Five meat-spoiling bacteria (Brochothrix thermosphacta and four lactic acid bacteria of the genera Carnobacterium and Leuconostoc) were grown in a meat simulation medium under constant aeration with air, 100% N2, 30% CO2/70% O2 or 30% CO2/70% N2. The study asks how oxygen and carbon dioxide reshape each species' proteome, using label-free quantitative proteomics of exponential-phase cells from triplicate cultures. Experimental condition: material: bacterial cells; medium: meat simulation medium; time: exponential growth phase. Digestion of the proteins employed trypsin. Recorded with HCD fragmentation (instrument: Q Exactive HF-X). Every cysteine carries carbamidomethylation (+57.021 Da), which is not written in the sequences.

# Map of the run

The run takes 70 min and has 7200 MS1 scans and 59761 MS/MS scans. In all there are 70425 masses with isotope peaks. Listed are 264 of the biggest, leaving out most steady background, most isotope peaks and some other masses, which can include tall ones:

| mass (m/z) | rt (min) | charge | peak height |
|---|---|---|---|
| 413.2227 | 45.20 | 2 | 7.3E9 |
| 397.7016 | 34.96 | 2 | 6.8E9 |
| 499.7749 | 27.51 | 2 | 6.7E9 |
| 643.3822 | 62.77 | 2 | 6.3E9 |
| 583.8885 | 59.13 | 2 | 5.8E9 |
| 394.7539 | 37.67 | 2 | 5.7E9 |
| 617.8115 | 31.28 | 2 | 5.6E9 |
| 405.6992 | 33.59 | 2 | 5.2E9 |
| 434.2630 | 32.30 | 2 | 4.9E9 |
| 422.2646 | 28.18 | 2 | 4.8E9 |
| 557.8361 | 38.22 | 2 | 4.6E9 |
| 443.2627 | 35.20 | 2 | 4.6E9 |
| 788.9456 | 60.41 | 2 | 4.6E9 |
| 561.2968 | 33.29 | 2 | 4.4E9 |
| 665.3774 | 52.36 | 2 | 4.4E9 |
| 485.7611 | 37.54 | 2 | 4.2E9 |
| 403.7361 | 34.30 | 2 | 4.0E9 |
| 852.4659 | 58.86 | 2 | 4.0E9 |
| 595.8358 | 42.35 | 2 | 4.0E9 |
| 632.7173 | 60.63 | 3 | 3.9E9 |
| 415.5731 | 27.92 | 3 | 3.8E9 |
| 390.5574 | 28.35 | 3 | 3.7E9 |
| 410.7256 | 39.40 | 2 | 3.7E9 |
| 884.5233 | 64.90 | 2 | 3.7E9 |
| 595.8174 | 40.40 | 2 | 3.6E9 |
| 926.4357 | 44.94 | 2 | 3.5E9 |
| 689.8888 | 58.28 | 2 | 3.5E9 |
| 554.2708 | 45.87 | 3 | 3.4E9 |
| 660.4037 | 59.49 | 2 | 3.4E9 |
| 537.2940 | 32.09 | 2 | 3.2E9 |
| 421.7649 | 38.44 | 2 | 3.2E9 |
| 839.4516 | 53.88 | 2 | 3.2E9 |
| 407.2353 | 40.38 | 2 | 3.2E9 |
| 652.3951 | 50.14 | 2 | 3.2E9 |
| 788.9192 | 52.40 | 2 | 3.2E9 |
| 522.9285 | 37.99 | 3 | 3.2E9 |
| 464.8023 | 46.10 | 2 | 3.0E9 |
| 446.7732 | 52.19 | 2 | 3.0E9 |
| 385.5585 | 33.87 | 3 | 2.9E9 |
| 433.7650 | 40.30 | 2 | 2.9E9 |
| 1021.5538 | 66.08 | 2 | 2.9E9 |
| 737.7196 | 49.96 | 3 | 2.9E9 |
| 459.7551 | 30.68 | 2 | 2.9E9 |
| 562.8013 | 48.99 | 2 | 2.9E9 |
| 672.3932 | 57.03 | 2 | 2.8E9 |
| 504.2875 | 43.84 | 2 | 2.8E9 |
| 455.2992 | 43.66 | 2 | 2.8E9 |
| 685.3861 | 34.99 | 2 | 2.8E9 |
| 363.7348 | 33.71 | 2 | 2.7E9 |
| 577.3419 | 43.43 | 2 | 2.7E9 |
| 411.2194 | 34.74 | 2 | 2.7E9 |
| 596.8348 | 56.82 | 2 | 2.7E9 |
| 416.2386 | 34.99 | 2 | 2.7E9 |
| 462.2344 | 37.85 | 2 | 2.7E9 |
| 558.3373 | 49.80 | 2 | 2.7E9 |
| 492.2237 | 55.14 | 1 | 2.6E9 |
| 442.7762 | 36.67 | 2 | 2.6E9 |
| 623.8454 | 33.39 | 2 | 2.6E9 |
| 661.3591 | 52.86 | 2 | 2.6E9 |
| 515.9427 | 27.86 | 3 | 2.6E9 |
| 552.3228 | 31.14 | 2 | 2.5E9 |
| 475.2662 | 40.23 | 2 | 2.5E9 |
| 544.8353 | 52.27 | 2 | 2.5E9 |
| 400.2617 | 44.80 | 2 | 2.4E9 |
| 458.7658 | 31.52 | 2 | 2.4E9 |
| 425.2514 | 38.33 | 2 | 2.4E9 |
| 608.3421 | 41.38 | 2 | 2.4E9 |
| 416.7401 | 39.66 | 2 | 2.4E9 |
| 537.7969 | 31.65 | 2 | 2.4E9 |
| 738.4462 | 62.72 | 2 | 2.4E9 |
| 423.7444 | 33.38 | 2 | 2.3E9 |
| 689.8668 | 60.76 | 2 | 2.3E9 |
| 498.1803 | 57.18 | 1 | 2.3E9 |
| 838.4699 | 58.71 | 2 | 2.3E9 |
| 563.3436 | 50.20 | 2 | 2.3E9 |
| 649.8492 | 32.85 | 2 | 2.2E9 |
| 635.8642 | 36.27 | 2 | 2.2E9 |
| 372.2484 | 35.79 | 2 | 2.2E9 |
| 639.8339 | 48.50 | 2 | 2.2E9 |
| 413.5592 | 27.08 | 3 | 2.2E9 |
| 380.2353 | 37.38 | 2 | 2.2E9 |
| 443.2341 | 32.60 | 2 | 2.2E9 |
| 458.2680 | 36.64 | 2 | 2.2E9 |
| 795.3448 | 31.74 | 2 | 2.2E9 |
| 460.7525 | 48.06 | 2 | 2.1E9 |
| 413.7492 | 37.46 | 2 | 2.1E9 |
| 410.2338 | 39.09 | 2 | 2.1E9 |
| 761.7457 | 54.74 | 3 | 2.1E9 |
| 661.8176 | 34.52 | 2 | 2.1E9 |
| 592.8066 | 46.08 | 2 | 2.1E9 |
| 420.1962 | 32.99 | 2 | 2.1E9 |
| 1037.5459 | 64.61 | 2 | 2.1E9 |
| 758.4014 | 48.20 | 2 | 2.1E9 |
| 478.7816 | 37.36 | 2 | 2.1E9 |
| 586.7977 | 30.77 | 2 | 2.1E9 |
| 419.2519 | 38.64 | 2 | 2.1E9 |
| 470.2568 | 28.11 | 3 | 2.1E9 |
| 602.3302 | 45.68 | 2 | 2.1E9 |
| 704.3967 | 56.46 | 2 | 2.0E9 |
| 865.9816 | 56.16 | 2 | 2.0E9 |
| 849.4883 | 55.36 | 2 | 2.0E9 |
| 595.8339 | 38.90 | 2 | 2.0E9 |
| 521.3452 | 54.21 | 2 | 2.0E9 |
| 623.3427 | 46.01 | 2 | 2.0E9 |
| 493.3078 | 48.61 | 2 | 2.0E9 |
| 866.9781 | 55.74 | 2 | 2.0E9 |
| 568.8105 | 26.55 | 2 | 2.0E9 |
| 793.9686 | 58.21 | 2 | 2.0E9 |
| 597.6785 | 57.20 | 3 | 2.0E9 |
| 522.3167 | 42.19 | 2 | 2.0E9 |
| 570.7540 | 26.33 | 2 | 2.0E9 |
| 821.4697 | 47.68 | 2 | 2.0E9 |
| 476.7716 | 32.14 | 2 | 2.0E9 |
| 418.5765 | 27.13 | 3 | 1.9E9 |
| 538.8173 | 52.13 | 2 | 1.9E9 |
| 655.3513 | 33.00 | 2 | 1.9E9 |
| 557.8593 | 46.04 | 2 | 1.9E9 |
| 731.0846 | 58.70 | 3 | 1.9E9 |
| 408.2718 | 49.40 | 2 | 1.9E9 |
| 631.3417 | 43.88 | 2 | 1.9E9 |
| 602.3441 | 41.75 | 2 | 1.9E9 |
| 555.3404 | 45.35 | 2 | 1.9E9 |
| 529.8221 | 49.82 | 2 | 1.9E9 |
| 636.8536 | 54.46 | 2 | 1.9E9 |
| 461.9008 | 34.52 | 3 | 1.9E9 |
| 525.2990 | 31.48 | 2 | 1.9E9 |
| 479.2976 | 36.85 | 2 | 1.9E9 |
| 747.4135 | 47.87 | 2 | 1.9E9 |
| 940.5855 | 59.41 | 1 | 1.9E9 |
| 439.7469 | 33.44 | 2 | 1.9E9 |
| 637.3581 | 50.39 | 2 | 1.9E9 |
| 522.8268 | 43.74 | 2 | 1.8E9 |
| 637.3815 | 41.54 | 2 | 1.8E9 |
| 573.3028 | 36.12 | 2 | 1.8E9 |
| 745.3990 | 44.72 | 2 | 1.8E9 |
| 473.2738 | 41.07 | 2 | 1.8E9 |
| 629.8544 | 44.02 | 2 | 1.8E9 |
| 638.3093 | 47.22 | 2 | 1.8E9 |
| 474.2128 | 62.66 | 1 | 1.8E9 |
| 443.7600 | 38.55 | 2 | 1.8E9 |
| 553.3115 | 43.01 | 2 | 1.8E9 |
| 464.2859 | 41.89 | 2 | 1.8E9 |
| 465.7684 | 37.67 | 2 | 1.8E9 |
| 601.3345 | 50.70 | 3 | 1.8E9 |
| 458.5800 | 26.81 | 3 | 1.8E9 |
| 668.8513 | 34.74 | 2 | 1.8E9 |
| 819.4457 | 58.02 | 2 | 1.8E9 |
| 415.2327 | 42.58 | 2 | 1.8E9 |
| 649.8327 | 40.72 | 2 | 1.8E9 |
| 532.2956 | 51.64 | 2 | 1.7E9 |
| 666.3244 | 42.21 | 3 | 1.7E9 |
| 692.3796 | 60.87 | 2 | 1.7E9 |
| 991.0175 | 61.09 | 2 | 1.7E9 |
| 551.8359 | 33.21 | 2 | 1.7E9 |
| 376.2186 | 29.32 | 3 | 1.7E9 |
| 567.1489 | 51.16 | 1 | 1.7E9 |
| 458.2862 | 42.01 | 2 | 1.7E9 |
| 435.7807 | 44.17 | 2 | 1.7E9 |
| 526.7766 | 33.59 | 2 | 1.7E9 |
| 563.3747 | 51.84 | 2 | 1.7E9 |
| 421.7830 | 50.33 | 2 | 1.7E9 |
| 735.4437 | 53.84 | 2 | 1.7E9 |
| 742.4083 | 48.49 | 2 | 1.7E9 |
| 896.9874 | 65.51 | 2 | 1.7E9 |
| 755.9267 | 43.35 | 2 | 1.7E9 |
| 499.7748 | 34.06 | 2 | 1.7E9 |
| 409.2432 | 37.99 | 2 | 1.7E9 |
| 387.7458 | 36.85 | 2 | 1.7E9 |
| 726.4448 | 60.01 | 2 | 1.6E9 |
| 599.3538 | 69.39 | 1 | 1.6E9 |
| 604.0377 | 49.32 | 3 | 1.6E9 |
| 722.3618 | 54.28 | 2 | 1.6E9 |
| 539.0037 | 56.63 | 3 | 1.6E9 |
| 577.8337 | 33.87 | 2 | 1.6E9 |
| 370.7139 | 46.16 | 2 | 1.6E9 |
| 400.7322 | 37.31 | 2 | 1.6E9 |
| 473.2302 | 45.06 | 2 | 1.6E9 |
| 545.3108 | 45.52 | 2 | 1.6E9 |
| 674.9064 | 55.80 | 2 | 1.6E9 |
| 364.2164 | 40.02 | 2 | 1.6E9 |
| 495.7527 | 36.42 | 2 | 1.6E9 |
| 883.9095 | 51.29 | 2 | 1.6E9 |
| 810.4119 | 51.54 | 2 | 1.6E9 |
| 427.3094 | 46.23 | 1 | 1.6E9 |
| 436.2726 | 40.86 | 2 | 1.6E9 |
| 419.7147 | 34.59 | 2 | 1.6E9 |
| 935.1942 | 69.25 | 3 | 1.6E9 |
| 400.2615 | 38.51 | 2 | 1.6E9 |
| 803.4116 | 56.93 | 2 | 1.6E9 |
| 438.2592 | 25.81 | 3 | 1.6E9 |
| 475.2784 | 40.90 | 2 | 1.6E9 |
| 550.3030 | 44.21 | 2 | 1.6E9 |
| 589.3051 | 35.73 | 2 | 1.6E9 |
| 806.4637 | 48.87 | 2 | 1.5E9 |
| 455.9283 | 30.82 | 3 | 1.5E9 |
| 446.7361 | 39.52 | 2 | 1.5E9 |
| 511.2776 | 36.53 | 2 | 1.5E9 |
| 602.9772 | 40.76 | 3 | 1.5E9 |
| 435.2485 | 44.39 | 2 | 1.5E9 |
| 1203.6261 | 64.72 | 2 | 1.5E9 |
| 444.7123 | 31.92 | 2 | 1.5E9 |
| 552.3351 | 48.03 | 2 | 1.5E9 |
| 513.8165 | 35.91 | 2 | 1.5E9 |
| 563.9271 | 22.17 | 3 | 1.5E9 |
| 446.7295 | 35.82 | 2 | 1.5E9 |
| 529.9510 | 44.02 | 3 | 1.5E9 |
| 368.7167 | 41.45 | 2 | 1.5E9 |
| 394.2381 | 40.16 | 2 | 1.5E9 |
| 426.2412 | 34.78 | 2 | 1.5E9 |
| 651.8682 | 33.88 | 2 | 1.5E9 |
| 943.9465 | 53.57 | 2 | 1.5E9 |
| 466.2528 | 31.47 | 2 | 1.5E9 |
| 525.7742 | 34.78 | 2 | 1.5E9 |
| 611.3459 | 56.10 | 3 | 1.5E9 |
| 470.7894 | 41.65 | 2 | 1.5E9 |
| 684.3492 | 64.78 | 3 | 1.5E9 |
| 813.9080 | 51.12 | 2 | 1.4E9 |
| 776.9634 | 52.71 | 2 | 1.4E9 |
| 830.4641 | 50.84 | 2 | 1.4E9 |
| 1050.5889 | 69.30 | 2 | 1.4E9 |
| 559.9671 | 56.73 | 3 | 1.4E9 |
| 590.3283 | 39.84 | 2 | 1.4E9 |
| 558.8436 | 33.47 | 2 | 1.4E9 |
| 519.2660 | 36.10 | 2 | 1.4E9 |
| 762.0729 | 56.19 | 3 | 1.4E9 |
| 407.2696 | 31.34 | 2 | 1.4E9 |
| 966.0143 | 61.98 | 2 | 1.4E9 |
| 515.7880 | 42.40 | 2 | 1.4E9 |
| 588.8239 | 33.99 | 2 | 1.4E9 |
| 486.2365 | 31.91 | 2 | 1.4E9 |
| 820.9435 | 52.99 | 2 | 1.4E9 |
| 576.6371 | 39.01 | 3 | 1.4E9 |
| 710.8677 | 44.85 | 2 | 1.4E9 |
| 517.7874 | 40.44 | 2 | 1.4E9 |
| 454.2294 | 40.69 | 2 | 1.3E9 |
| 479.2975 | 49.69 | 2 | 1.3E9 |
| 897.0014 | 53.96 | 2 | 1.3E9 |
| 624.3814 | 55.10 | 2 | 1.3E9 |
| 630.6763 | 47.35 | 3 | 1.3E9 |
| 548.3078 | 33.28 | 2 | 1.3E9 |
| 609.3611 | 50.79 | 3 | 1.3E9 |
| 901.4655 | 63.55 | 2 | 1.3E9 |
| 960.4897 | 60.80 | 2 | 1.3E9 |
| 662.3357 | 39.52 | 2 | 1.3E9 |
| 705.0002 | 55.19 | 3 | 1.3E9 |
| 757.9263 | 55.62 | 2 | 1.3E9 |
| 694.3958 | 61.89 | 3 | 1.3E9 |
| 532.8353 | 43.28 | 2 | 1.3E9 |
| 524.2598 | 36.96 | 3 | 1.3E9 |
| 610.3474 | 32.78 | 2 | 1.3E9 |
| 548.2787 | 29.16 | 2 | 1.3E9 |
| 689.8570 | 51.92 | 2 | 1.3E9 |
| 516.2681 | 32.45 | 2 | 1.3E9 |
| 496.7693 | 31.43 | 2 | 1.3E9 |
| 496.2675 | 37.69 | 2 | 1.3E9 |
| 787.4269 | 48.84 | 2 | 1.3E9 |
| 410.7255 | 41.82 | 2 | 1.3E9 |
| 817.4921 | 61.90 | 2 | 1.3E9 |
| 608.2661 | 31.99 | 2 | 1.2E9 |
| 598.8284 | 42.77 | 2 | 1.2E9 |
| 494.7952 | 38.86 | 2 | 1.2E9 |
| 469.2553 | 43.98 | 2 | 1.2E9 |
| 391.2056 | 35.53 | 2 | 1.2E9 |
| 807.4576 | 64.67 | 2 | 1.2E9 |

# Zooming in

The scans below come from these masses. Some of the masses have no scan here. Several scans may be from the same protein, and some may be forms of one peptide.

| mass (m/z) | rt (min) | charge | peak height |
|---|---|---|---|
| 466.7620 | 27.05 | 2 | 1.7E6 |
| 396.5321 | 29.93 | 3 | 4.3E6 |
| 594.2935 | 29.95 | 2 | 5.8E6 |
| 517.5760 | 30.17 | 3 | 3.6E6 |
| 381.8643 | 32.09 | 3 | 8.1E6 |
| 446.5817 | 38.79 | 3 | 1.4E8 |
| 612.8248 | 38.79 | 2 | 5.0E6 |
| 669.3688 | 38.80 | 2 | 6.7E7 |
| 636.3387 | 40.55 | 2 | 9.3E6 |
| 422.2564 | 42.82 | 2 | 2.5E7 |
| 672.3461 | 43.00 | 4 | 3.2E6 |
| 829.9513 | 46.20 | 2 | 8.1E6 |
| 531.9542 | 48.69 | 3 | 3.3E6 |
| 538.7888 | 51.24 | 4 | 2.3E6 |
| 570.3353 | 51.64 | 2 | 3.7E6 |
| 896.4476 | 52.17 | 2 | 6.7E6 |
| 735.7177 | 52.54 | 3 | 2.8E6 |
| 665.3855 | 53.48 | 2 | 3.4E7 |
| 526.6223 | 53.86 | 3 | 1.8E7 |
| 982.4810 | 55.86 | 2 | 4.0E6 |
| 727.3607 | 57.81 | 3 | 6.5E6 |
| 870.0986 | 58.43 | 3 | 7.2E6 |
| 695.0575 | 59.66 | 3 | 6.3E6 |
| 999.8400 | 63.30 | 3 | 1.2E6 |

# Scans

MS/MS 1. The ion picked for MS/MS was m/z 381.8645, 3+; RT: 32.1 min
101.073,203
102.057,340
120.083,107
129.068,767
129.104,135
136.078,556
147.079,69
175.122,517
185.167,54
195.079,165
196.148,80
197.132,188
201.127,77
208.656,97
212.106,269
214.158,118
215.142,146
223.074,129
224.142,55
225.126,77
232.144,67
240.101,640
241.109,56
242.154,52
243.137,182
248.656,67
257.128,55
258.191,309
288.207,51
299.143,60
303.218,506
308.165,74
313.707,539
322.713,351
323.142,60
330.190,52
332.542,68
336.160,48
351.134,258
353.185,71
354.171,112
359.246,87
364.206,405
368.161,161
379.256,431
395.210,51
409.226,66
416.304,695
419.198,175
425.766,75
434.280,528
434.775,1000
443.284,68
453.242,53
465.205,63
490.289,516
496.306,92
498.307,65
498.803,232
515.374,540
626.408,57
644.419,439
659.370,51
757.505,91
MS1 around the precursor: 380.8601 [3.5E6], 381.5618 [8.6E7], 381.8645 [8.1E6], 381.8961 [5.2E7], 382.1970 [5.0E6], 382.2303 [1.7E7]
Best candidate: YYGTYHALR - 90%
From: Amino acid ABC transporter ATP-binding protein (glnQ, A0A1D2KR30)
Interpreted peaks: imm(Y) 136.08; y1+ 175.12; y4++ 248.66; y2+ 288.21; a2+ 299.14; y5++ 330.19; y3+ 359.25; y7++ 409.23; y4+ 496.31; y5+ 659.37
Probably co-isolated: EQQLEVIKR (3+, m/z 381.56): y2+ 303.22; y3+ 416.30; y4+ 515.37; y5+ 644.42; y6+ 757.51

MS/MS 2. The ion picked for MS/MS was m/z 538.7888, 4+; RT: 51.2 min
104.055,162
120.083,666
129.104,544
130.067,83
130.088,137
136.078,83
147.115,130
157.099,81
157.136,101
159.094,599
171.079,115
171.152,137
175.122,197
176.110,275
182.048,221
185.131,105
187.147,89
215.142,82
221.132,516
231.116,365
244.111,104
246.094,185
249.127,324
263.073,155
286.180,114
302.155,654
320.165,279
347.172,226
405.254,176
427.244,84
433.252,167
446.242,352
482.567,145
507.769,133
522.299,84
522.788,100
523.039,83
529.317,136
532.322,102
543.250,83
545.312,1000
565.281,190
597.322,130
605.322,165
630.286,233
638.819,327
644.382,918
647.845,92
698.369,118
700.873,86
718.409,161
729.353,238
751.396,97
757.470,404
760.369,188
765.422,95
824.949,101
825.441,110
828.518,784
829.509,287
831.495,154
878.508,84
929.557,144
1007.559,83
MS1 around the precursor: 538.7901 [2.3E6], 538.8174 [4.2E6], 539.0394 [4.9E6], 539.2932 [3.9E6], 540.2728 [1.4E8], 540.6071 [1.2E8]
Best candidate: DM[Oxidation]IKPGVTTWEIDKFVEK - 99%
From: Methionine aminopeptidase (mapA, A0A2X0QEF2)
Interpreted peaks: imm(M) 104.06; imm(F) 120.08; y1-H2O+ 129.10; y2-NH3++ 130.07; y1-NH3+ 130.09; y1+ 147.12; imm(W) 159.09; b2+ 263.07; y4+ 522.30; p-CH4SO++++ 522.79; p-CH4SO++++ isotope 523.04; y9++ 597.32; y10++ 647.85; y11++ 698.37; y6+ 765.42; y14++ 824.95; y7+ 878.51; y8+ 1007.56
Probably co-isolated: FTALVVVGDR (2+, m/z 538.82): y1+ 175.12; b2+ 249.13; b3+ 320.17; y3+ 347.17; b4+ 433.25; y4+ 446.24; b5+ 532.32; y5+ 545.31; y6+ 644.38; y7+ 757.47; y9+ 929.56

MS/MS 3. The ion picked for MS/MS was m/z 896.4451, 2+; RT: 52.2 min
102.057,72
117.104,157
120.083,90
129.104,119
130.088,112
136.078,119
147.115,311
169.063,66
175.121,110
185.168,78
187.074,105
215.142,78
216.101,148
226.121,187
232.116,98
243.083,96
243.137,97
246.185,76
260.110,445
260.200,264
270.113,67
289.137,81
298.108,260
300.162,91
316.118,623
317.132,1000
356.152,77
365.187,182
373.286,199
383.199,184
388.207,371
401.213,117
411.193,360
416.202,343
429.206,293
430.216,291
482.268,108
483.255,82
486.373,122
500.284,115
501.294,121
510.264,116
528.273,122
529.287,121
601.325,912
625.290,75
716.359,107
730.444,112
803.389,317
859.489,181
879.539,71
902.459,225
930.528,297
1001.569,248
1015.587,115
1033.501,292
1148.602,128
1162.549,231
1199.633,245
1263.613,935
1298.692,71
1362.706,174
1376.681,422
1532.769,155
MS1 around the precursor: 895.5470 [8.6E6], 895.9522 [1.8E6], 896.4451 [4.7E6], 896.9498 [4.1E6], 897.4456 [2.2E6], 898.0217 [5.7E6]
Best candidate: VCGVLTEMVSDPEEVK - 99%
From: Bifunctional ligase/repressor BirA (birA, A0A1D2KUW8)
Interpreted peaks: imm(E) 102.06; y1-H2O+ 129.10; y1-NH3+ 130.09; y1+ 147.12; a2+ 232.12; y2+ 246.19; b2+ 260.11; a3+ 289.14; b3+ 317.13; int(PEE) 356.15; a4+ 388.21; b4+ 416.20; int(CGVL) 430.22; a5+ 501.29; b5+ 529.29; y5+ 601.33; y6+ 716.36; y7+ 803.39; y8+ 902.46; y9+ 1033.50; y10+ 1162.55; y12+ 1376.68; y14+ 1532.77
Probably co-isolated: EGELVDM[Oxidation]AAEEDIIIK (2+, m/z 895.95): b2+ 187.07; y2+ 260.20; b3+ 316.12; y3+ 373.29; b4+ 429.21; y4+ 486.37; b5+ 528.27; y6+ 730.44; y7+ 859.49; y8+ 930.53; y9+ 1001.57; y10+ 1148.60; y12+ 1362.71

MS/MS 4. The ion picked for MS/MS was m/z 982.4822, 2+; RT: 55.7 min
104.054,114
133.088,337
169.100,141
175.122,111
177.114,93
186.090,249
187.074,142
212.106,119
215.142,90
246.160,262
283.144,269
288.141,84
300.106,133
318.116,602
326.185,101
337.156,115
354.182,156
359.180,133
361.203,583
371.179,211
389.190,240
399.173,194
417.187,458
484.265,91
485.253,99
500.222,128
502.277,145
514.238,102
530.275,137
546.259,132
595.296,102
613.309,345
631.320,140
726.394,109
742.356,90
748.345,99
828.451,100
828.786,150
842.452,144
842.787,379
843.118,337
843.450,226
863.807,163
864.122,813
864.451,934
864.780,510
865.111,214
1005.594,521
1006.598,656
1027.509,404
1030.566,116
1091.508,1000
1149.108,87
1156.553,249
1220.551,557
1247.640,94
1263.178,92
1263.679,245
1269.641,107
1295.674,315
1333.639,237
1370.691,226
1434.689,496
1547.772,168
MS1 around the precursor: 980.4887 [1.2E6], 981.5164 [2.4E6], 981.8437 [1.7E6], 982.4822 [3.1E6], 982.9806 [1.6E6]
Best candidate: EGMVITIEPM[Oxidation]VNTGDWR - 99%
From: Methionine aminopeptidase (mapA, A0A2X0QEF2)
Interpreted peaks: imm(M) 104.05; y1+ 175.12; b2+ 187.07; int(GMV) 288.14; b3-H2O+ 300.11; b3+ 318.12; y2+ 361.20; a4+ 389.19; b4-H2O+ 399.17; b4+ 417.19; a5+ 502.28; b5+ 530.28; y9++ 546.26; b6-H2O+ 613.31; b6+ 631.32; b7-H2O+ 726.39; y6+ 748.35; y9-CH4SO+ 1027.51; y9+ 1091.51; y10-CH4SO+ 1156.55; y10+ 1220.55; y11-CH4SO+ 1269.64; y11+ 1333.64; y12-CH4SO+ 1370.69; y12+ 1434.69; y13+ 1547.77

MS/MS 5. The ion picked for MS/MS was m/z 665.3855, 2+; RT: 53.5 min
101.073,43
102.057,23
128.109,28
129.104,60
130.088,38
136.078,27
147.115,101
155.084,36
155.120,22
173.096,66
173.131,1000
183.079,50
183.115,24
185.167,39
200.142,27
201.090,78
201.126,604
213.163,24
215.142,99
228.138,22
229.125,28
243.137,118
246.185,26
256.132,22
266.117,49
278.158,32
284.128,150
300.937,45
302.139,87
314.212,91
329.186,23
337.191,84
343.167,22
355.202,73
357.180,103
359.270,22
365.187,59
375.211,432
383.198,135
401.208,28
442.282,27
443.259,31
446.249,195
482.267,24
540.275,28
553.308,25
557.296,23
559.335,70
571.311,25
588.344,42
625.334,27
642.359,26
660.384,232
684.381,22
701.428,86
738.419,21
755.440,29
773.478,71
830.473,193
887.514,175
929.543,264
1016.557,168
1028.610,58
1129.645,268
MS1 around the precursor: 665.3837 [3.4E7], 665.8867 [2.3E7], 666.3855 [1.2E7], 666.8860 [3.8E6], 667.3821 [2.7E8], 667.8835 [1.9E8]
Best candidate: TVLENITLAPMK - 99%
From: Amino acid ABC transporter ATP-binding protein (glnQ, A0A1D2KR30)
Interpreted peaks: imm(E) 102.06; y1-H2O+ 129.10; y1-NH3+ 130.09; y1+ 147.12; a2+ 173.13; b2-H2O+ 183.12; int(VL-CO) 185.17; int(NI-CO) 200.14; b2+ 201.13; int(VL) 213.16; int(IT) 215.14; int(NI) 228.14; int(LE) 243.14; y2+ 278.16; b3+ 314.21; int(NIT) 329.19; int(LEN) 357.18; y3+ 375.21; b4+ 443.26; y4+ 446.25; b5-NH3+ 540.28; b5+ 557.30; y5+ 559.34; y6+ 660.38; y7+ 773.48; y8+ 887.51; y9+ 1016.56; y10+ 1129.65
Probably co-isolated: EATVVELNDLVK (2+, m/z 665.38): b2+ 201.09; y2+ 246.19; b3+ 302.14; y3+ 359.27; b4+ 401.21; y5+ 588.34; y6+ 701.43; y7+ 830.47; y8+ 929.54; y9+ 1028.61

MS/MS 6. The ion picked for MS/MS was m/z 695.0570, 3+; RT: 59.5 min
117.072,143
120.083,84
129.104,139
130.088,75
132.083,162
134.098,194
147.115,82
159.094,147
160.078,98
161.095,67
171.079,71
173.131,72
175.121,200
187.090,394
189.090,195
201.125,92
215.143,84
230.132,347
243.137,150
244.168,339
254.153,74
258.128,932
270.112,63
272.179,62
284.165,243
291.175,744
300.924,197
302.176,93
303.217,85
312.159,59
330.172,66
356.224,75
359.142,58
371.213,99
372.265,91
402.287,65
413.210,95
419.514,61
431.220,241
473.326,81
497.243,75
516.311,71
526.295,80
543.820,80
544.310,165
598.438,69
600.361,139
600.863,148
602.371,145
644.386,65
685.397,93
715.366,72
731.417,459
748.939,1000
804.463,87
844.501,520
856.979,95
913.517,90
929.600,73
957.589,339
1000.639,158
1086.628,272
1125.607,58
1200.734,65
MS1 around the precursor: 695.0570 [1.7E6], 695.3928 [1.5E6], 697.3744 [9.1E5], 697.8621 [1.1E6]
Best candidate: AWLSEPGDNIAMSLILKPK - 99%
From: Bifunctional ligase/repressor BirA (birA, A0A1D2KUW8)
Interpreted peaks: y1-H2O+ 129.10; y1-NH3+ 130.09; y1+ 147.12; imm(W) 159.09; a2+ 230.13; y2+ 244.17; b2+ 258.13; int(PGD) 270.11; int(LSE-H2O) 312.16; int(LSE) 330.17; b3+ 371.21; y3+ 372.27; int(PGDNI) 497.24; y5+ 598.44; y14++ 748.94; y15-H2O++ 804.46; y16++ 856.98; y17++ 913.52; y8+ 929.60; y9+ 1000.64

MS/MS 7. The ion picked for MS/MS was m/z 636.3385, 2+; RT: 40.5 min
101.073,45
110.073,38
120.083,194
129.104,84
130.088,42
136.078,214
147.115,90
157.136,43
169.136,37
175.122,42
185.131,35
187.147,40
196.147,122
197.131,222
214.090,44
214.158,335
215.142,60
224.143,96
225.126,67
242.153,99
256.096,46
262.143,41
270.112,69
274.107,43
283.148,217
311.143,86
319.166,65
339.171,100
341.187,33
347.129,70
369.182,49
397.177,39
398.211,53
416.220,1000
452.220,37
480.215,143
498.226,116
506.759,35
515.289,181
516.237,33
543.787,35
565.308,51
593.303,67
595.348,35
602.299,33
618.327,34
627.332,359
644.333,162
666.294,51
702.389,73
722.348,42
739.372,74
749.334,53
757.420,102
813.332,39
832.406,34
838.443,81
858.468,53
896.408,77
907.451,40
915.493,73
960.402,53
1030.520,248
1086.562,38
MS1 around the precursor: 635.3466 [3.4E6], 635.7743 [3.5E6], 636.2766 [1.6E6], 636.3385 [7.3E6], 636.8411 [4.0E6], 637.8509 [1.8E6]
Best candidate: QLN[Deamidated]GTIEVPGDK - 99%
From: 3-phosphoshikimate 1-carboxyvinyltransferase (aroA, A0A1D2LDS6)
Interpreted peaks: a1+ 101.07; y1-H2O+ 129.10; y1-NH3+ 130.09; y1+ 147.12; int(VP-CO) 169.14; int(TI-CO) 187.15; int(VP) 197.13; a2+ 214.16; int(TI) 215.14; b2-H2O+ 224.14; b2-NH3+ 225.13; b2+ 242.15; int(N[Deamidated]GT-H2O) 256.10; y2+ 262.14; int(PGD) 270.11; int(N[Deamidated]GT) 274.11; y3+ 319.17; b3-H2O+ 339.17; int(VPGD) 369.18; b4-NH3+ 397.18; y4-H2O+ 398.21; y4+ 416.22; b5-NH3+ 498.23; y10-H2O++ 506.76; y5+ 515.29; p-H2O++ 627.33; y6+ 644.33; b7-H2O+ 739.37; y7+ 757.42; b8-H2O+ 838.44; y8+ 858.47; y9+ 915.49; y10+ 1030.52

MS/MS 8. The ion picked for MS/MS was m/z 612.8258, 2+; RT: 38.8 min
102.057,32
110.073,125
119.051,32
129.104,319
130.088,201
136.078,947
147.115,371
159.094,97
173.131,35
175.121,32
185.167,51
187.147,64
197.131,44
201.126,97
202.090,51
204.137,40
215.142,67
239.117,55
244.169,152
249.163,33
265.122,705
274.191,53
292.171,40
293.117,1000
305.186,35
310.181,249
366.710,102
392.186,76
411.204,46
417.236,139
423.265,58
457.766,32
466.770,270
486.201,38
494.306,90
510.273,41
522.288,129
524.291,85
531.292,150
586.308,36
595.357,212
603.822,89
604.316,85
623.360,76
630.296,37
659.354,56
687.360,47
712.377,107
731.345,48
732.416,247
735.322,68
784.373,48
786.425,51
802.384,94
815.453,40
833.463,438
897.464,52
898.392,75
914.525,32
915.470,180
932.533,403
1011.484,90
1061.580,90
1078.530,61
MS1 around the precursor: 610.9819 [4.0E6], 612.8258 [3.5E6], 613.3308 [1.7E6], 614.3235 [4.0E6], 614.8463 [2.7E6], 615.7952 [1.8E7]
Best candidate: YEVTHTALYK - 99%
From: Methionine aminopeptidase (mapA, A0A2X0QEF2)
Interpreted peaks: imm(E) 102.06; imm(H) 110.07; y1-H2O+ 129.10; y1-NH3+ 130.09; imm(Y) 136.08; y1+ 147.12; int(VT-CO) 173.13; int(VT) 201.13; int(TH) 239.12; a2+ 265.12; y2-H2O+ 292.17; b2+ 293.12; y2+ 310.18; y6++ 366.71; b3+ 392.19; int(THTA) 411.20; y7++ 417.24; y3+ 423.27; y8-H2O++ 457.77; y8++ 466.77; y4+ 494.31; y9-H2O++ 522.29; y9++ 531.29; y5+ 595.36; p-H2O++ 603.82; p-NH3++ 604.32; b5+ 630.30; b6+ 731.35; y6+ 732.42; b7-H2O+ 784.37; b7+ 802.38; y7-H2O+ 815.45; y7+ 833.46; b8-H2O+ 897.46; y8-H2O+ 914.53; b8+ 915.47; y8+ 932.53; y9+ 1061.58; b9+ 1078.53

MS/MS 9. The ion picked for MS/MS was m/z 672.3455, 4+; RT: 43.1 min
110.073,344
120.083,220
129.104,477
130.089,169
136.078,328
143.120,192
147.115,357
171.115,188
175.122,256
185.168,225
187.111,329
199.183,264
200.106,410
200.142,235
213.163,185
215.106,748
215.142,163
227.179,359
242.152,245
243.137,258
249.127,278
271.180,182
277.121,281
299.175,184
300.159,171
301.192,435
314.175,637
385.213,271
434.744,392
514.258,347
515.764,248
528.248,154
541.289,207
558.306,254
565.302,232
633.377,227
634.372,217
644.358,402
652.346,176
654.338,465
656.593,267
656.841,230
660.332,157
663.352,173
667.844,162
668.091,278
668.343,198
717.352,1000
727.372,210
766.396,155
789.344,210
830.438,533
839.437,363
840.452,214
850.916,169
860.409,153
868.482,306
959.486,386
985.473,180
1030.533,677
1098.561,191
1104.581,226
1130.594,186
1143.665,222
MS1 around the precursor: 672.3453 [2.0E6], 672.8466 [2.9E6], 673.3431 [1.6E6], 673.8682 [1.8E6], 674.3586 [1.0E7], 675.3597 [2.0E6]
Best candidate: EFIGHGIGPTM[Oxidation]HEAPEVPHYGLPGK - 60%
From: Methionine aminopeptidase (mapA, A0A2X0QEF2), if the peptide is right
Interpreted peaks: imm(H) 110.07; imm(F) 120.08; y1-H2O+ 129.10; y1-NH3+ 130.09; imm(Y) 136.08; y1+ 147.12; y2-NH3+ 187.11; a2+ 249.13; b2+ 277.12; y3+ 301.19; y8++ 434.74; y6+ 634.37; p-H2O++++ 667.84; p-NH3++++ 668.09; p-NH3++++ isotope 668.34; b16++ 860.41; y8+ 868.48

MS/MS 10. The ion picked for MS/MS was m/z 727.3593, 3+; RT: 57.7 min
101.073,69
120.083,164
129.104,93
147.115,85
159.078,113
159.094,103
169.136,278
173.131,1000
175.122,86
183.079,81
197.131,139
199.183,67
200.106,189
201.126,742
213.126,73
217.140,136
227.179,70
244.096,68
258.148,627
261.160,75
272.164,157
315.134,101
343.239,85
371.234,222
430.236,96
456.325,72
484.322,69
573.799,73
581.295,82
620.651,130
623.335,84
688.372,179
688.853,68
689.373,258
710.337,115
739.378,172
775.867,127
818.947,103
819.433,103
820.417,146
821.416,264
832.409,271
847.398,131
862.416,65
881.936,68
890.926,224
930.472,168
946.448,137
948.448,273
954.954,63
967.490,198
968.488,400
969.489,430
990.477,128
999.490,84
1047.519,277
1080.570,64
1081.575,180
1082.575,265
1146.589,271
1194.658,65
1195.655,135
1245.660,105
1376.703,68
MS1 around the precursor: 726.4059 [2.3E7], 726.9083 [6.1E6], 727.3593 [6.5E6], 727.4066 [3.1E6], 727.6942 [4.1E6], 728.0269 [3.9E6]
Best candidate: SLAQDGMTMVVVTHEMGFAR - 99%
From: Amino acid ABC transporter ATP-binding protein (glnQ, A0A1D2KR30)
Interpreted peaks: imm(Q) 101.07; imm(F) 120.08; a2+ 173.13; y1+ 175.12; b2+ 201.13; b3+ 272.16; int(AQD) 315.13; y10++ 573.80; y5+ 581.30; y11++ 623.34; y12++ 688.85; y6+ 710.34; y13++ 739.38; y7+ 847.40; y16++ 890.93; y17-NH3++ 946.45; y8+ 948.45; y17++ 954.95; y18++ 990.48; y9+ 1047.52; y10+ 1146.59; y11+ 1245.66; y12+ 1376.70

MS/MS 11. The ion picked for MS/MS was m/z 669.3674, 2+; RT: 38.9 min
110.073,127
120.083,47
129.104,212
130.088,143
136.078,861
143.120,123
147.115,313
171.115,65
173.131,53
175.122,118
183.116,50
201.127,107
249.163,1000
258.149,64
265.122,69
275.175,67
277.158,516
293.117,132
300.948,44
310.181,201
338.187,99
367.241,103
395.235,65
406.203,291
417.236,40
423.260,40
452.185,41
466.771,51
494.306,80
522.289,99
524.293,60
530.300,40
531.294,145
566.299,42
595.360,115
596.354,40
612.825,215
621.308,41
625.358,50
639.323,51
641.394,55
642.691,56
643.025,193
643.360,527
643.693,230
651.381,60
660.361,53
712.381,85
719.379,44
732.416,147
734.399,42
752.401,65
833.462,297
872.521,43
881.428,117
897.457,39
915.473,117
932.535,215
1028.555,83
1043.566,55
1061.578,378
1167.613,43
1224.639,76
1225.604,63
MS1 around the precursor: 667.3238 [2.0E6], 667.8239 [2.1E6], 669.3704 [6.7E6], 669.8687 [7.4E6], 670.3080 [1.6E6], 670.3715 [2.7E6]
Compared with scan 8, this peptide measures about 113.08 Da heavier. The two peak together, so the shorter may have broken off the longer in the ion source. The peaks in common include that scan's y5+, y6+, y7+, y7++, y8+, y8++, y9+ and y9++. Moved by the same mass: that scan's b2+ to 406.20 (b3+ here), b7+ to 915.47 (b8+ here), b8+ to 1028.56 (b9+ here).
Best candidate: LYEVTHTALYK - 99%
From: Methionine aminopeptidase (mapA, A0A2X0QEF2)
Interpreted peaks: imm(H) 110.07; y1-H2O+ 129.10; y1-NH3+ 130.09; imm(Y) 136.08; y1+ 147.12; int(VT-CO) 173.13; int(VT-H2O) 183.12; int(VT) 201.13; a2+ 249.16; int(YE-CO) 265.12; b2+ 277.16; int(YE) 293.12; y2+ 310.18; int(VTH) 338.19; b3+ 406.20; y7++ 417.24; y8++ 466.77; y4+ 494.31; y9-H2O++ 522.29; y9++ 531.29; y5+ 595.36; y10++ 612.83; p-H2O++ 660.36; y6+ 732.42; y7+ 833.46; b8-H2O+ 897.46; b8+ 915.47; y8+ 932.54; b9+ 1028.56; y9-H2O+ 1043.57; y9+ 1061.58; y10+ 1224.64

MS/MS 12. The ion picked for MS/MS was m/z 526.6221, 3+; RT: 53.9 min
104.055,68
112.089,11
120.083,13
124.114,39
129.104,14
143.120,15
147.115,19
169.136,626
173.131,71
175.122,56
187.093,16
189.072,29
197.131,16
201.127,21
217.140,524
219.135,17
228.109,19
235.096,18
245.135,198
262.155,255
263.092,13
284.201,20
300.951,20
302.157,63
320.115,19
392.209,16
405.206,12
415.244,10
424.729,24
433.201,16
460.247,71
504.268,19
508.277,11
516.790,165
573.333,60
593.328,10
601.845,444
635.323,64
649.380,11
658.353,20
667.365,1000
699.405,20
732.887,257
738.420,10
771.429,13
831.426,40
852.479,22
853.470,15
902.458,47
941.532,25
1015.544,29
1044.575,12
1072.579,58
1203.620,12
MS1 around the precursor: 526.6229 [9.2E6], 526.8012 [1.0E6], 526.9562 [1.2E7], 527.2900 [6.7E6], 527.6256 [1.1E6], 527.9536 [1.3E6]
Best candidate: LMMGILAGRPFESR - 99%
From: 3-phosphoshikimate 1-carboxyvinyltransferase (aroA, A0A1D2LDS6)
Interpreted peaks: imm(M) 104.06; imm(R-NH3) 112.09; imm(F) 120.08; y1+ 175.12; int(MG) 189.07; a2+ 217.14; int(MM-CO) 235.10; b2+ 245.14; y2+ 262.16; int(MM) 263.09; int(GIL) 284.20; int(MGI) 302.16; int(MMG) 320.12; a4+ 405.21; int(MGIL) 415.24; y7++ 424.73; b4+ 433.20; y8++ 460.25; y9-NH3++ 508.28; y9++ 516.79; y10++ 573.33; y11-NH3++ 593.33; y11++ 601.85; y5+ 635.32; y12-H2O++ 658.35; y12++ 667.37; y13++ 732.89; y7-NH3+ 831.43; y8-NH3+ 902.46; y9-NH3+ 1015.54

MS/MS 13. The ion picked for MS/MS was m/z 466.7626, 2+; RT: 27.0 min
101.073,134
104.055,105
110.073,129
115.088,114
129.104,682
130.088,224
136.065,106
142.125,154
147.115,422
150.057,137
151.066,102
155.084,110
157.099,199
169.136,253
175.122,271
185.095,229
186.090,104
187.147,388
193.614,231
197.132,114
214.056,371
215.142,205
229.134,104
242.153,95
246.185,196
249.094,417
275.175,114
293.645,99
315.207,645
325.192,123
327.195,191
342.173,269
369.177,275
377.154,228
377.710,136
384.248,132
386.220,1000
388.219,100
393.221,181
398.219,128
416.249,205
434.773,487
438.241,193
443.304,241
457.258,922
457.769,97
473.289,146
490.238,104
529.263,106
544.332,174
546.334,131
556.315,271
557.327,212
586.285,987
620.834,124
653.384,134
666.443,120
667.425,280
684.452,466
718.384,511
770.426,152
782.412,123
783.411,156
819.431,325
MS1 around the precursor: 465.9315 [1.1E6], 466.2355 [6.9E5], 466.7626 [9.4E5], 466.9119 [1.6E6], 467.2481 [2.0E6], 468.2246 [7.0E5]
Best candidate: LTGDASIQK - 99%
From: 3-phosphoshikimate 1-carboxyvinyltransferase (aroA, A0A1D2LDS6)
Interpreted peaks: imm(Q) 101.07; y1-H2O+ 129.10; y1-NH3+ 130.09; y1+ 147.12; a2+ 187.15; b2-H2O+ 197.13; b2+ 215.14; y2+ 275.18; y5+ 546.33; y7+ 718.38; y8+ 819.43

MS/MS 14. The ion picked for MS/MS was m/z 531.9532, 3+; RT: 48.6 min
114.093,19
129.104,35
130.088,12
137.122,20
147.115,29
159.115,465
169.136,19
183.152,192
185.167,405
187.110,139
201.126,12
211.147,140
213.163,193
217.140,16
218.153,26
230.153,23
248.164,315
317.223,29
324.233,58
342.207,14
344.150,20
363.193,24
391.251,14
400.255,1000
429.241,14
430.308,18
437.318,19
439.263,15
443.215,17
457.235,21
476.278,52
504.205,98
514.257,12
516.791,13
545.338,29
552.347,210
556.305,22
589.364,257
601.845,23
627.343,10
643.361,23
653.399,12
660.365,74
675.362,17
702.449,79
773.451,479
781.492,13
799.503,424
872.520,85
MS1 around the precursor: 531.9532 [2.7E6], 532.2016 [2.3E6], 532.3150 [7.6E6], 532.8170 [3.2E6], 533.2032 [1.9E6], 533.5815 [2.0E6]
Best candidate: LMM[Oxidation]GILAGRPFESR - 50% / LM[Oxidation]MGILAGRPFESR - 5%
From: 3-phosphoshikimate 1-carboxyvinyltransferase (aroA, A0A1D2LDS6), if the peptide is right
Interpreted peaks under the best match: a2+ 217.14; y9++ 516.79; y11++ 601.85; b6+ 675.36

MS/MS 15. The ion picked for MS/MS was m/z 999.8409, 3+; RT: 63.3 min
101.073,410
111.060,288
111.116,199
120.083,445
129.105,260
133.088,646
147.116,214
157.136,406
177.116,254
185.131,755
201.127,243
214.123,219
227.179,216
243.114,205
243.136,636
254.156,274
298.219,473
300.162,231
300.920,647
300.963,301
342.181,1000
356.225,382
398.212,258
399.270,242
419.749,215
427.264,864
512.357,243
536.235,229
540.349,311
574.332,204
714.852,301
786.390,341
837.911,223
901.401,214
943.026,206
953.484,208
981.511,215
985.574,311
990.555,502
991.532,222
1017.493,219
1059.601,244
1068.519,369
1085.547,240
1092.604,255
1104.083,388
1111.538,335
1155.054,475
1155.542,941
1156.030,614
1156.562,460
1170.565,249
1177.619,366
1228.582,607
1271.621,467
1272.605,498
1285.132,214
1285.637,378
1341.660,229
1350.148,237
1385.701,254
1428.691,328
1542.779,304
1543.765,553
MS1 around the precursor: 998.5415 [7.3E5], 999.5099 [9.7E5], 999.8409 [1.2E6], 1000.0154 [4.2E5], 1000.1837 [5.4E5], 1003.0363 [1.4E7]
Best candidate: ALLELFSSTETEFVSGQAIADHLNCSR as its M+2 isotope - 90%
From: Bifunctional ligase/repressor BirA (birA, A0A1D2KUW8)
Interpreted peaks: imm(Q) 101.07; imm(F) 120.08; a2+ 157.14; b2+ 185.13; b3+ 298.22; b4+ 427.26; y4+ 536.24; b5+ 540.35; y13++ 714.85; y6+ 786.39; y15++ 837.91; y7+ 901.40; y18++ 1017.49; y9-NH3+ 1068.52; y9+ 1085.55; y20++ 1111.54; y21++ 1155.05; y10+ 1156.56; y22++ 1228.58; y23++ 1285.13; y23++ isotope 1285.64; y12+ 1341.66; y13+ 1428.69

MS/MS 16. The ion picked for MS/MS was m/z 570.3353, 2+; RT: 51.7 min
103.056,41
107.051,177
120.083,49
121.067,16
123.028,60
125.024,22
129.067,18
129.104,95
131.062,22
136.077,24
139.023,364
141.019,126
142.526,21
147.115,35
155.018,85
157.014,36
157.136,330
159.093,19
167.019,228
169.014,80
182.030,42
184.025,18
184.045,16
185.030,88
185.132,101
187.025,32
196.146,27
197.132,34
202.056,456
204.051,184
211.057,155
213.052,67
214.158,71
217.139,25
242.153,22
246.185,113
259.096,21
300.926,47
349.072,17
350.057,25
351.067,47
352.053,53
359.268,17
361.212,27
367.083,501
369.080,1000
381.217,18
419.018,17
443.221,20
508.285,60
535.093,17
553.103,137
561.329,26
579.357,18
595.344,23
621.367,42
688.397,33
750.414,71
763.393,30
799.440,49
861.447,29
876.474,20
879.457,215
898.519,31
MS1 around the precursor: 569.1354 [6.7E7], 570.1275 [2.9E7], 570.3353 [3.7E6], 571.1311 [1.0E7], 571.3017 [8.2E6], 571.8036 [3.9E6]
Best candidate: QIVGYGYIKV - 90%
From: Uncharacterized protein (BTBSAS_10055, A0A1D2KV13)
Interpreted peaks: imm(Y) 136.08; a2+ 214.16; b2+ 242.15; y2+ 246.19; y3+ 359.27; b4-NH3+ 381.22; p-H2O++ 561.33; y5+ 579.36; b7-H2O+ 763.39; y7+ 799.44; b8-H2O+ 876.47; y8+ 898.52

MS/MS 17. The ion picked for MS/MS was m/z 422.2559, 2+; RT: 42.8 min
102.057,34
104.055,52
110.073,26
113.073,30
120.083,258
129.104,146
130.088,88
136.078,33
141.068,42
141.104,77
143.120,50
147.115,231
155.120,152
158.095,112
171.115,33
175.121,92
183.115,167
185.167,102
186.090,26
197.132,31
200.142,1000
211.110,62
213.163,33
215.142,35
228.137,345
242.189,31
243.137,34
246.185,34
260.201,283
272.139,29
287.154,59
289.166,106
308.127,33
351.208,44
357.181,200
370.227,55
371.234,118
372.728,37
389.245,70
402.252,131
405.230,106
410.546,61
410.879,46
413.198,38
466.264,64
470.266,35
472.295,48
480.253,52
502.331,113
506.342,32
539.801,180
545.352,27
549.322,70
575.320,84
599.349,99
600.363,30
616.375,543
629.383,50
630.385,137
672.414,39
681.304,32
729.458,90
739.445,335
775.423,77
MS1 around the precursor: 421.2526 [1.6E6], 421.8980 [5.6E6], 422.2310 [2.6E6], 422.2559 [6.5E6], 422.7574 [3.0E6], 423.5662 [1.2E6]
Best candidate: NINLEIK - 99%
From: Amino acid ABC transporter ATP-binding protein (glnQ, A0A1D2KR30)
Interpreted peaks: imm(E) 102.06; y1-H2O+ 129.10; y1-NH3+ 130.09; y1+ 147.12; a2+ 200.14; b2-NH3+ 211.11; int(LE-CO) 215.14; b2+ 228.14; y2-H2O+ 242.19; int(LE) 243.14; y2+ 260.20; int(NLE) 357.18; y3-H2O+ 371.23; y3+ 389.25; int(INLE) 470.27; y4+ 502.33; y5-NH3+ 599.35; y5+ 616.38; y6+ 729.46

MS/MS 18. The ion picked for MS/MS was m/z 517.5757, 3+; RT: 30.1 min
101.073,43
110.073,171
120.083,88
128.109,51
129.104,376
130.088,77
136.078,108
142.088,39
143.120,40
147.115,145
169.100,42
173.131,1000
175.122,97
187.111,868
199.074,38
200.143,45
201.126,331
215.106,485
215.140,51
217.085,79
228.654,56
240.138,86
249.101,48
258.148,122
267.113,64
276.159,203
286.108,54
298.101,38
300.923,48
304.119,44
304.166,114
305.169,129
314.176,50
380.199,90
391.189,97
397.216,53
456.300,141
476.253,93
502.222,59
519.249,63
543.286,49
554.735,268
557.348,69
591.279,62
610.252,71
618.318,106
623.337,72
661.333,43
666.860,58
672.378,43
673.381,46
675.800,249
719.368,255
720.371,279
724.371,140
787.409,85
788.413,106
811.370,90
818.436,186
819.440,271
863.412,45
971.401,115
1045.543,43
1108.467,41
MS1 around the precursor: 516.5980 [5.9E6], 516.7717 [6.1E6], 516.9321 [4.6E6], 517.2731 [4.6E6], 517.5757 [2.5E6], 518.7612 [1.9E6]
Best candidate: SLIEHCGYDSNQK - 99%
From: N-acetylmuramoyl-L-alanine amidase (CNY62_01425, A0A1D2L711)
Interpreted peaks: imm(Q) 101.07; imm(H) 110.07; y1-H2O+ 129.10; y1-NH3+ 130.09; imm(Y) 136.08; y1+ 147.12; a2+ 173.13; b2+ 201.13; y2-NH3+ 258.15; int(IEH) 380.20; y4+ 476.25; y9++ 554.74; y5+ 591.28; y10-H2O++ 610.25; y11++ 675.80; y7+ 811.37; y8+ 971.40; y9+ 1108.47

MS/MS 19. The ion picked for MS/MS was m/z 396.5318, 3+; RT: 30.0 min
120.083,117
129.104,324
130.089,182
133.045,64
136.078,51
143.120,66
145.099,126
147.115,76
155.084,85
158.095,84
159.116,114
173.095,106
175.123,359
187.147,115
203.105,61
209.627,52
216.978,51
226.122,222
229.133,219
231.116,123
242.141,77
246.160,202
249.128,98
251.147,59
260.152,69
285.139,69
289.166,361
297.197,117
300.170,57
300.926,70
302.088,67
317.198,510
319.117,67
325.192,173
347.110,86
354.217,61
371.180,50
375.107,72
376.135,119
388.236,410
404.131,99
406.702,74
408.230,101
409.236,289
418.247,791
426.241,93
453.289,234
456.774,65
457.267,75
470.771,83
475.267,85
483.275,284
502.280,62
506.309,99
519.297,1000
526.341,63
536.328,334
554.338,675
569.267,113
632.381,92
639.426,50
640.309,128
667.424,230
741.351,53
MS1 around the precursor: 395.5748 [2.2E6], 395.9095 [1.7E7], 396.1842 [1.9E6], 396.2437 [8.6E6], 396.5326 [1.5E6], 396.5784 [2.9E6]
Best candidate: EFVATACPHR - 90%
From: a variant or close relative of N-acetylmuramoyl-L-alanine amidase (CNY62_01425, A0A1D2L711)
Interpreted peaks: imm(F) 120.08; imm(C(cam)) 133.05; y1-NH3+ 158.10; y1+ 175.12; a2+ 249.13; y4++ 285.14; y6++ 371.18; y7++ 406.70; y3+ 409.24; y4+ 569.27; y5+ 640.31; y6+ 741.35
Probably co-isolated: KPGAVTITTAAR (3+, m/z 395.91): y2+ 246.16; y3+ 317.20; b4+ 354.22; y4+ 418.25; b5+ 453.29; y5+ 519.30; b6+ 554.34; y6+ 632.38; b7+ 667.42

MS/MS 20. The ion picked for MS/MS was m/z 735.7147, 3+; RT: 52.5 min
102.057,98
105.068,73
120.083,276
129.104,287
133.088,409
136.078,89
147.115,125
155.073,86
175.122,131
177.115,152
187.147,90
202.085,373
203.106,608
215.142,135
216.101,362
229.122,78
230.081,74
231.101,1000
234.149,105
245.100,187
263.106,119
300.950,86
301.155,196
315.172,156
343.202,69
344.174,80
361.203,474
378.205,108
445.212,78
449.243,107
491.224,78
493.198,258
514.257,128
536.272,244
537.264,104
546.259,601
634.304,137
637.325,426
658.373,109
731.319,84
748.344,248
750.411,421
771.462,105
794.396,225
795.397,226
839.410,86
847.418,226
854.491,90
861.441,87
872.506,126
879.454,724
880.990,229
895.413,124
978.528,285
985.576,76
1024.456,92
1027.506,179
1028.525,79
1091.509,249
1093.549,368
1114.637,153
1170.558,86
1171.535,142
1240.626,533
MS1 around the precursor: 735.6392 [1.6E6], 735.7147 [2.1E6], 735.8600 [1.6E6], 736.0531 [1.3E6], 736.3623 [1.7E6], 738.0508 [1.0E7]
Relative to scan 4, the neutral mass is about 241.17 Da heavier. The peaks in common include scan 4's y1+, y2+, y6+, y9+ and y9++. Shifted by that mass: scan 4's b4+ to 658.37 (b6+ here), b5+ to 771.46 (b7+ here), b6+ to 872.51 (b8+ here).
Best candidate: LKEGMVITIEPM[Oxidation]VNTGDWR - 90%
From: Methionine aminopeptidase (mapA, A0A2X0QEF2)
Interpreted peaks: imm(E) 102.06; y1+ 175.12; b3-H2O++ 177.12; int(KEG) 315.17; y2-NH3+ 344.17; y2+ 361.20; y9-CH4SO++ 514.26; y9++ 546.26; y5+ 634.30; b6+ 658.37; y6-NH3+ 731.32; y6+ 748.34; b7+ 771.46; y7+ 847.42; b8-H2O+ 854.49; b8+ 872.51; y9-CH4SO+ 1027.51; y9+ 1091.51; b10+ 1114.64
Probably co-isolated: TEFDVELTSAGSSK (2+, m/z 735.86): y1+ 147.12; b2+ 231.10; y2+ 234.15; y4+ 378.21; y5+ 449.24; b4+ 493.20; y6+ 536.27; y7+ 637.33; y8+ 750.41; y9+ 879.45; y10+ 978.53; y11+ 1093.55; y12+ 1240.63

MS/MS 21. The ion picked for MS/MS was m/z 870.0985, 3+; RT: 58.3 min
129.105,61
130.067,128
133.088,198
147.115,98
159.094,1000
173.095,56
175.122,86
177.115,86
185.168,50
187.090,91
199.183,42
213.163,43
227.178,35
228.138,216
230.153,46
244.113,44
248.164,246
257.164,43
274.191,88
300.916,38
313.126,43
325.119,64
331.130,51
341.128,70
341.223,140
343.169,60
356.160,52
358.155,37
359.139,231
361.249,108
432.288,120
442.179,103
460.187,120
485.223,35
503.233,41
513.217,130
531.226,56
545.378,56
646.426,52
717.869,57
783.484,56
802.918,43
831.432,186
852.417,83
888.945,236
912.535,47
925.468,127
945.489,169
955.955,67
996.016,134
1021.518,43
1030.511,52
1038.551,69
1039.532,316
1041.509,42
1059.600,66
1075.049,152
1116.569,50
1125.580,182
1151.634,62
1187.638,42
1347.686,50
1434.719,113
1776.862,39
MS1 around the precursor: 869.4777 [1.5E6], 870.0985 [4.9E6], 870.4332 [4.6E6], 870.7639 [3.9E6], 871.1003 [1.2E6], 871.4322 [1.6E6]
Best candidate: N[Deamidated]GWTASTIDGGLSCQFEHTLAITK - 99%
From: Methionine aminopeptidase (mapA, A0A2X0QEF2)
Interpreted peaks: y1-H2O+ 129.11; y1+ 147.12; imm(W) 159.09; int(TA) 173.10; int(GGL) 228.14; y2-H2O+ 230.15; int(GW) 244.11; y2+ 248.16; b3-H2O+ 341.13; int(IDGG) 343.17; b3+ 359.14; y3+ 361.25; y4+ 432.29; b4-H2O+ 442.18; b4+ 460.19; a5+ 503.23; b5-H2O+ 513.22; b5+ 531.23; y5+ 545.38; y6+ 646.43; y12++ 717.87; y7+ 783.48; y14++ 802.92; y15++ 831.43; y16++ 888.95; y8+ 912.54; y17++ 945.49; y18++ 996.02; y19-H2O++ 1030.51; y19++ 1039.53; y9+ 1059.60; y20++ 1075.05; y21-H2O++ 1116.57; y21++ 1125.58; y11+ 1347.69; y12+ 1434.72; y16+ 1776.86

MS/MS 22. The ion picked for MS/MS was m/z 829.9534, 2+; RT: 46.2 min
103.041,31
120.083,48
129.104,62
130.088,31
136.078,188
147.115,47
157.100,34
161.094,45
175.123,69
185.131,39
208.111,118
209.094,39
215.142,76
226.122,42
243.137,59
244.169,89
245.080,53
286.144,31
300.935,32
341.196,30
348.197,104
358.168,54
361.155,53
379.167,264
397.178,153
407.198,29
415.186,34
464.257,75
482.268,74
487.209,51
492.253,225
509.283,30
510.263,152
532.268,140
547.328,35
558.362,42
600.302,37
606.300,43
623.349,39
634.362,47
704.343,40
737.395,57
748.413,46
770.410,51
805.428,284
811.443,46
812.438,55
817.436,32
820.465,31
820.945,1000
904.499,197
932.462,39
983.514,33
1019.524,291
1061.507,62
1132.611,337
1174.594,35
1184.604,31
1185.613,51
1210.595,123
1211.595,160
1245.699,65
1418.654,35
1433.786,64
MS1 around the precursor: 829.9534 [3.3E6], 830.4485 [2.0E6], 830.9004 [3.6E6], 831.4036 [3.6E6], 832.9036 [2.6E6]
Best candidate: QPSTILDVGNSGTTIR - 99%
From: 3-phosphoshikimate 1-carboxyvinyltransferase (aroA, A0A1D2LDS6)
Interpreted peaks: int(VG-CO) 129.10; int(VG) 157.10; y1+ 175.12; b2-H2O+ 208.11; b2-NH3+ 209.09; int(TI) 215.14; b2+ 226.12; int(PST) 286.14; b4-NH3+ 397.18; b5-H2O+ 509.28; y10++ 510.26; y5+ 547.33; y12++ 623.35; y6+ 634.36; b7-H2O+ 737.40; y7+ 748.41; y8+ 805.43; p-H2O++ 820.95; y9+ 904.50; y10+ 1019.52; y11+ 1132.61; y12+ 1245.70; y14+ 1433.79
Probably co-isolated: IEDELEDLAEYHGK (2+, m/z 830.90): y1+ 147.12; b2+ 243.14; y3+ 341.20; b3+ 358.17; b4+ 487.21; y6+ 704.34; y7+ 817.44; y8+ 932.46; y9+ 1061.51; y10+ 1174.59

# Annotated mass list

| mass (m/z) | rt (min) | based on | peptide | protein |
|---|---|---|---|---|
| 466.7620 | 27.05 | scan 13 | LTGDASIQK | aroA |
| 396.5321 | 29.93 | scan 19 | EFVATACPHR | a variant or close relative of N-acetylmuramoyl-L-alanine amidase (A0A1D2L711) |
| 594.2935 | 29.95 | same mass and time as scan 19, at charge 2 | EFVATACPHR | a variant or close relative of N-acetylmuramoyl-L-alanine amidase (A0A1D2L711) |
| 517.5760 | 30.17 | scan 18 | SLIEHCGYDSNQK | N-acetylmuramoyl-L-alanine amidase (A0A1D2L711) |
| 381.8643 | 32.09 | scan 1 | YYGTYHALR | glnQ |
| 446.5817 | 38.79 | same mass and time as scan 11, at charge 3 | LYEVTHTALYK | mapA |
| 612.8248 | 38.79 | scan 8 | YEVTHTALYK | mapA |
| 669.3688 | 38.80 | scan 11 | LYEVTHTALYK | mapA |
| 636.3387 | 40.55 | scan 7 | QLN[Deamidated]GTIEVPGDK | aroA |
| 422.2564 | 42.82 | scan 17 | NINLEIK | glnQ |
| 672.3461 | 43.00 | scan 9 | EFIGHGIGPTM[Oxidation]HEAPEVPHYGLPGK (uncertain) | mapA, if the peptide is right |
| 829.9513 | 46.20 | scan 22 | QPSTILDVGNSGTTIR | aroA |
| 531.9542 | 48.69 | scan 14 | LMM[Oxidation]GILAGRPFESR (only a guess) | aroA, if the peptide is right |
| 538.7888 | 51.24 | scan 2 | DM[Oxidation]IKPGVTTWEIDKFVEK | mapA |
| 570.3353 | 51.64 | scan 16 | QIVGYGYIKV | Uncharacterized protein (A0A1D2KV13) |
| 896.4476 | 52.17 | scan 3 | VCGVLTEMVSDPEEVK | birA |
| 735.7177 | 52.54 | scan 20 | LKEGMVITIEPM[Oxidation]VNTGDWR | mapA |
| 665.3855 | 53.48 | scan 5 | TVLENITLAPMK | glnQ |
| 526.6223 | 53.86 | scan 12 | LMMGILAGRPFESR | aroA |
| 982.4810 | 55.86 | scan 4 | EGMVITIEPM[Oxidation]VNTGDWR | mapA |
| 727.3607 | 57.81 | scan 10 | SLAQDGMTMVVVTHEMGFAR | glnQ |
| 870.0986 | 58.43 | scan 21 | N[Deamidated]GWTASTIDGGLSCQFEHTLAITK | mapA |
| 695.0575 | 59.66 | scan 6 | AWLSEPGDNIAMSLILKPK | birA |
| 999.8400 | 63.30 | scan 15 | ALLELFSSTETEFVSGQAIADHLNCSR as its M+2 isotope | birA |

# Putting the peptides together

- Scans 1, 5, 10 and 17: 4 peptides of Amino acid ABC transporter ATP-binding protein (glnQ, A0A1D2KR30). These scans cover residues 10-25, 93-104 and 181-200 of its 242 residues.
- Scans 2, 4, 8, 11, 20 and 21: 6 peptides of Methionine aminopeptidase (mapA, A0A2X0QEF2). These scans cover residues 32-49, 125-135, 195-213 and 219-242 of its 255 residues. Scan 9 may belong here too.
- Scans 3, 6 and 15: 3 peptides of Bifunctional ligase/repressor BirA (birA, A0A1D2KUW8). These scans cover residues 8-34, 128-146 and 190-205 of its 323 residues.
- Scans 7, 12, 13 and 22: 4 peptides of 3-phosphoshikimate 1-carboxyvinyltransferase (aroA, A0A1D2LDS6). These scans cover residues 9-20 and 81-119 of its 425 residues. Scan 14 may belong here too.
- Scans 18 and 19: 2 peptides of N-acetylmuramoyl-L-alanine amidase (CNY62_01425, A0A1D2L711) or of its close relatives.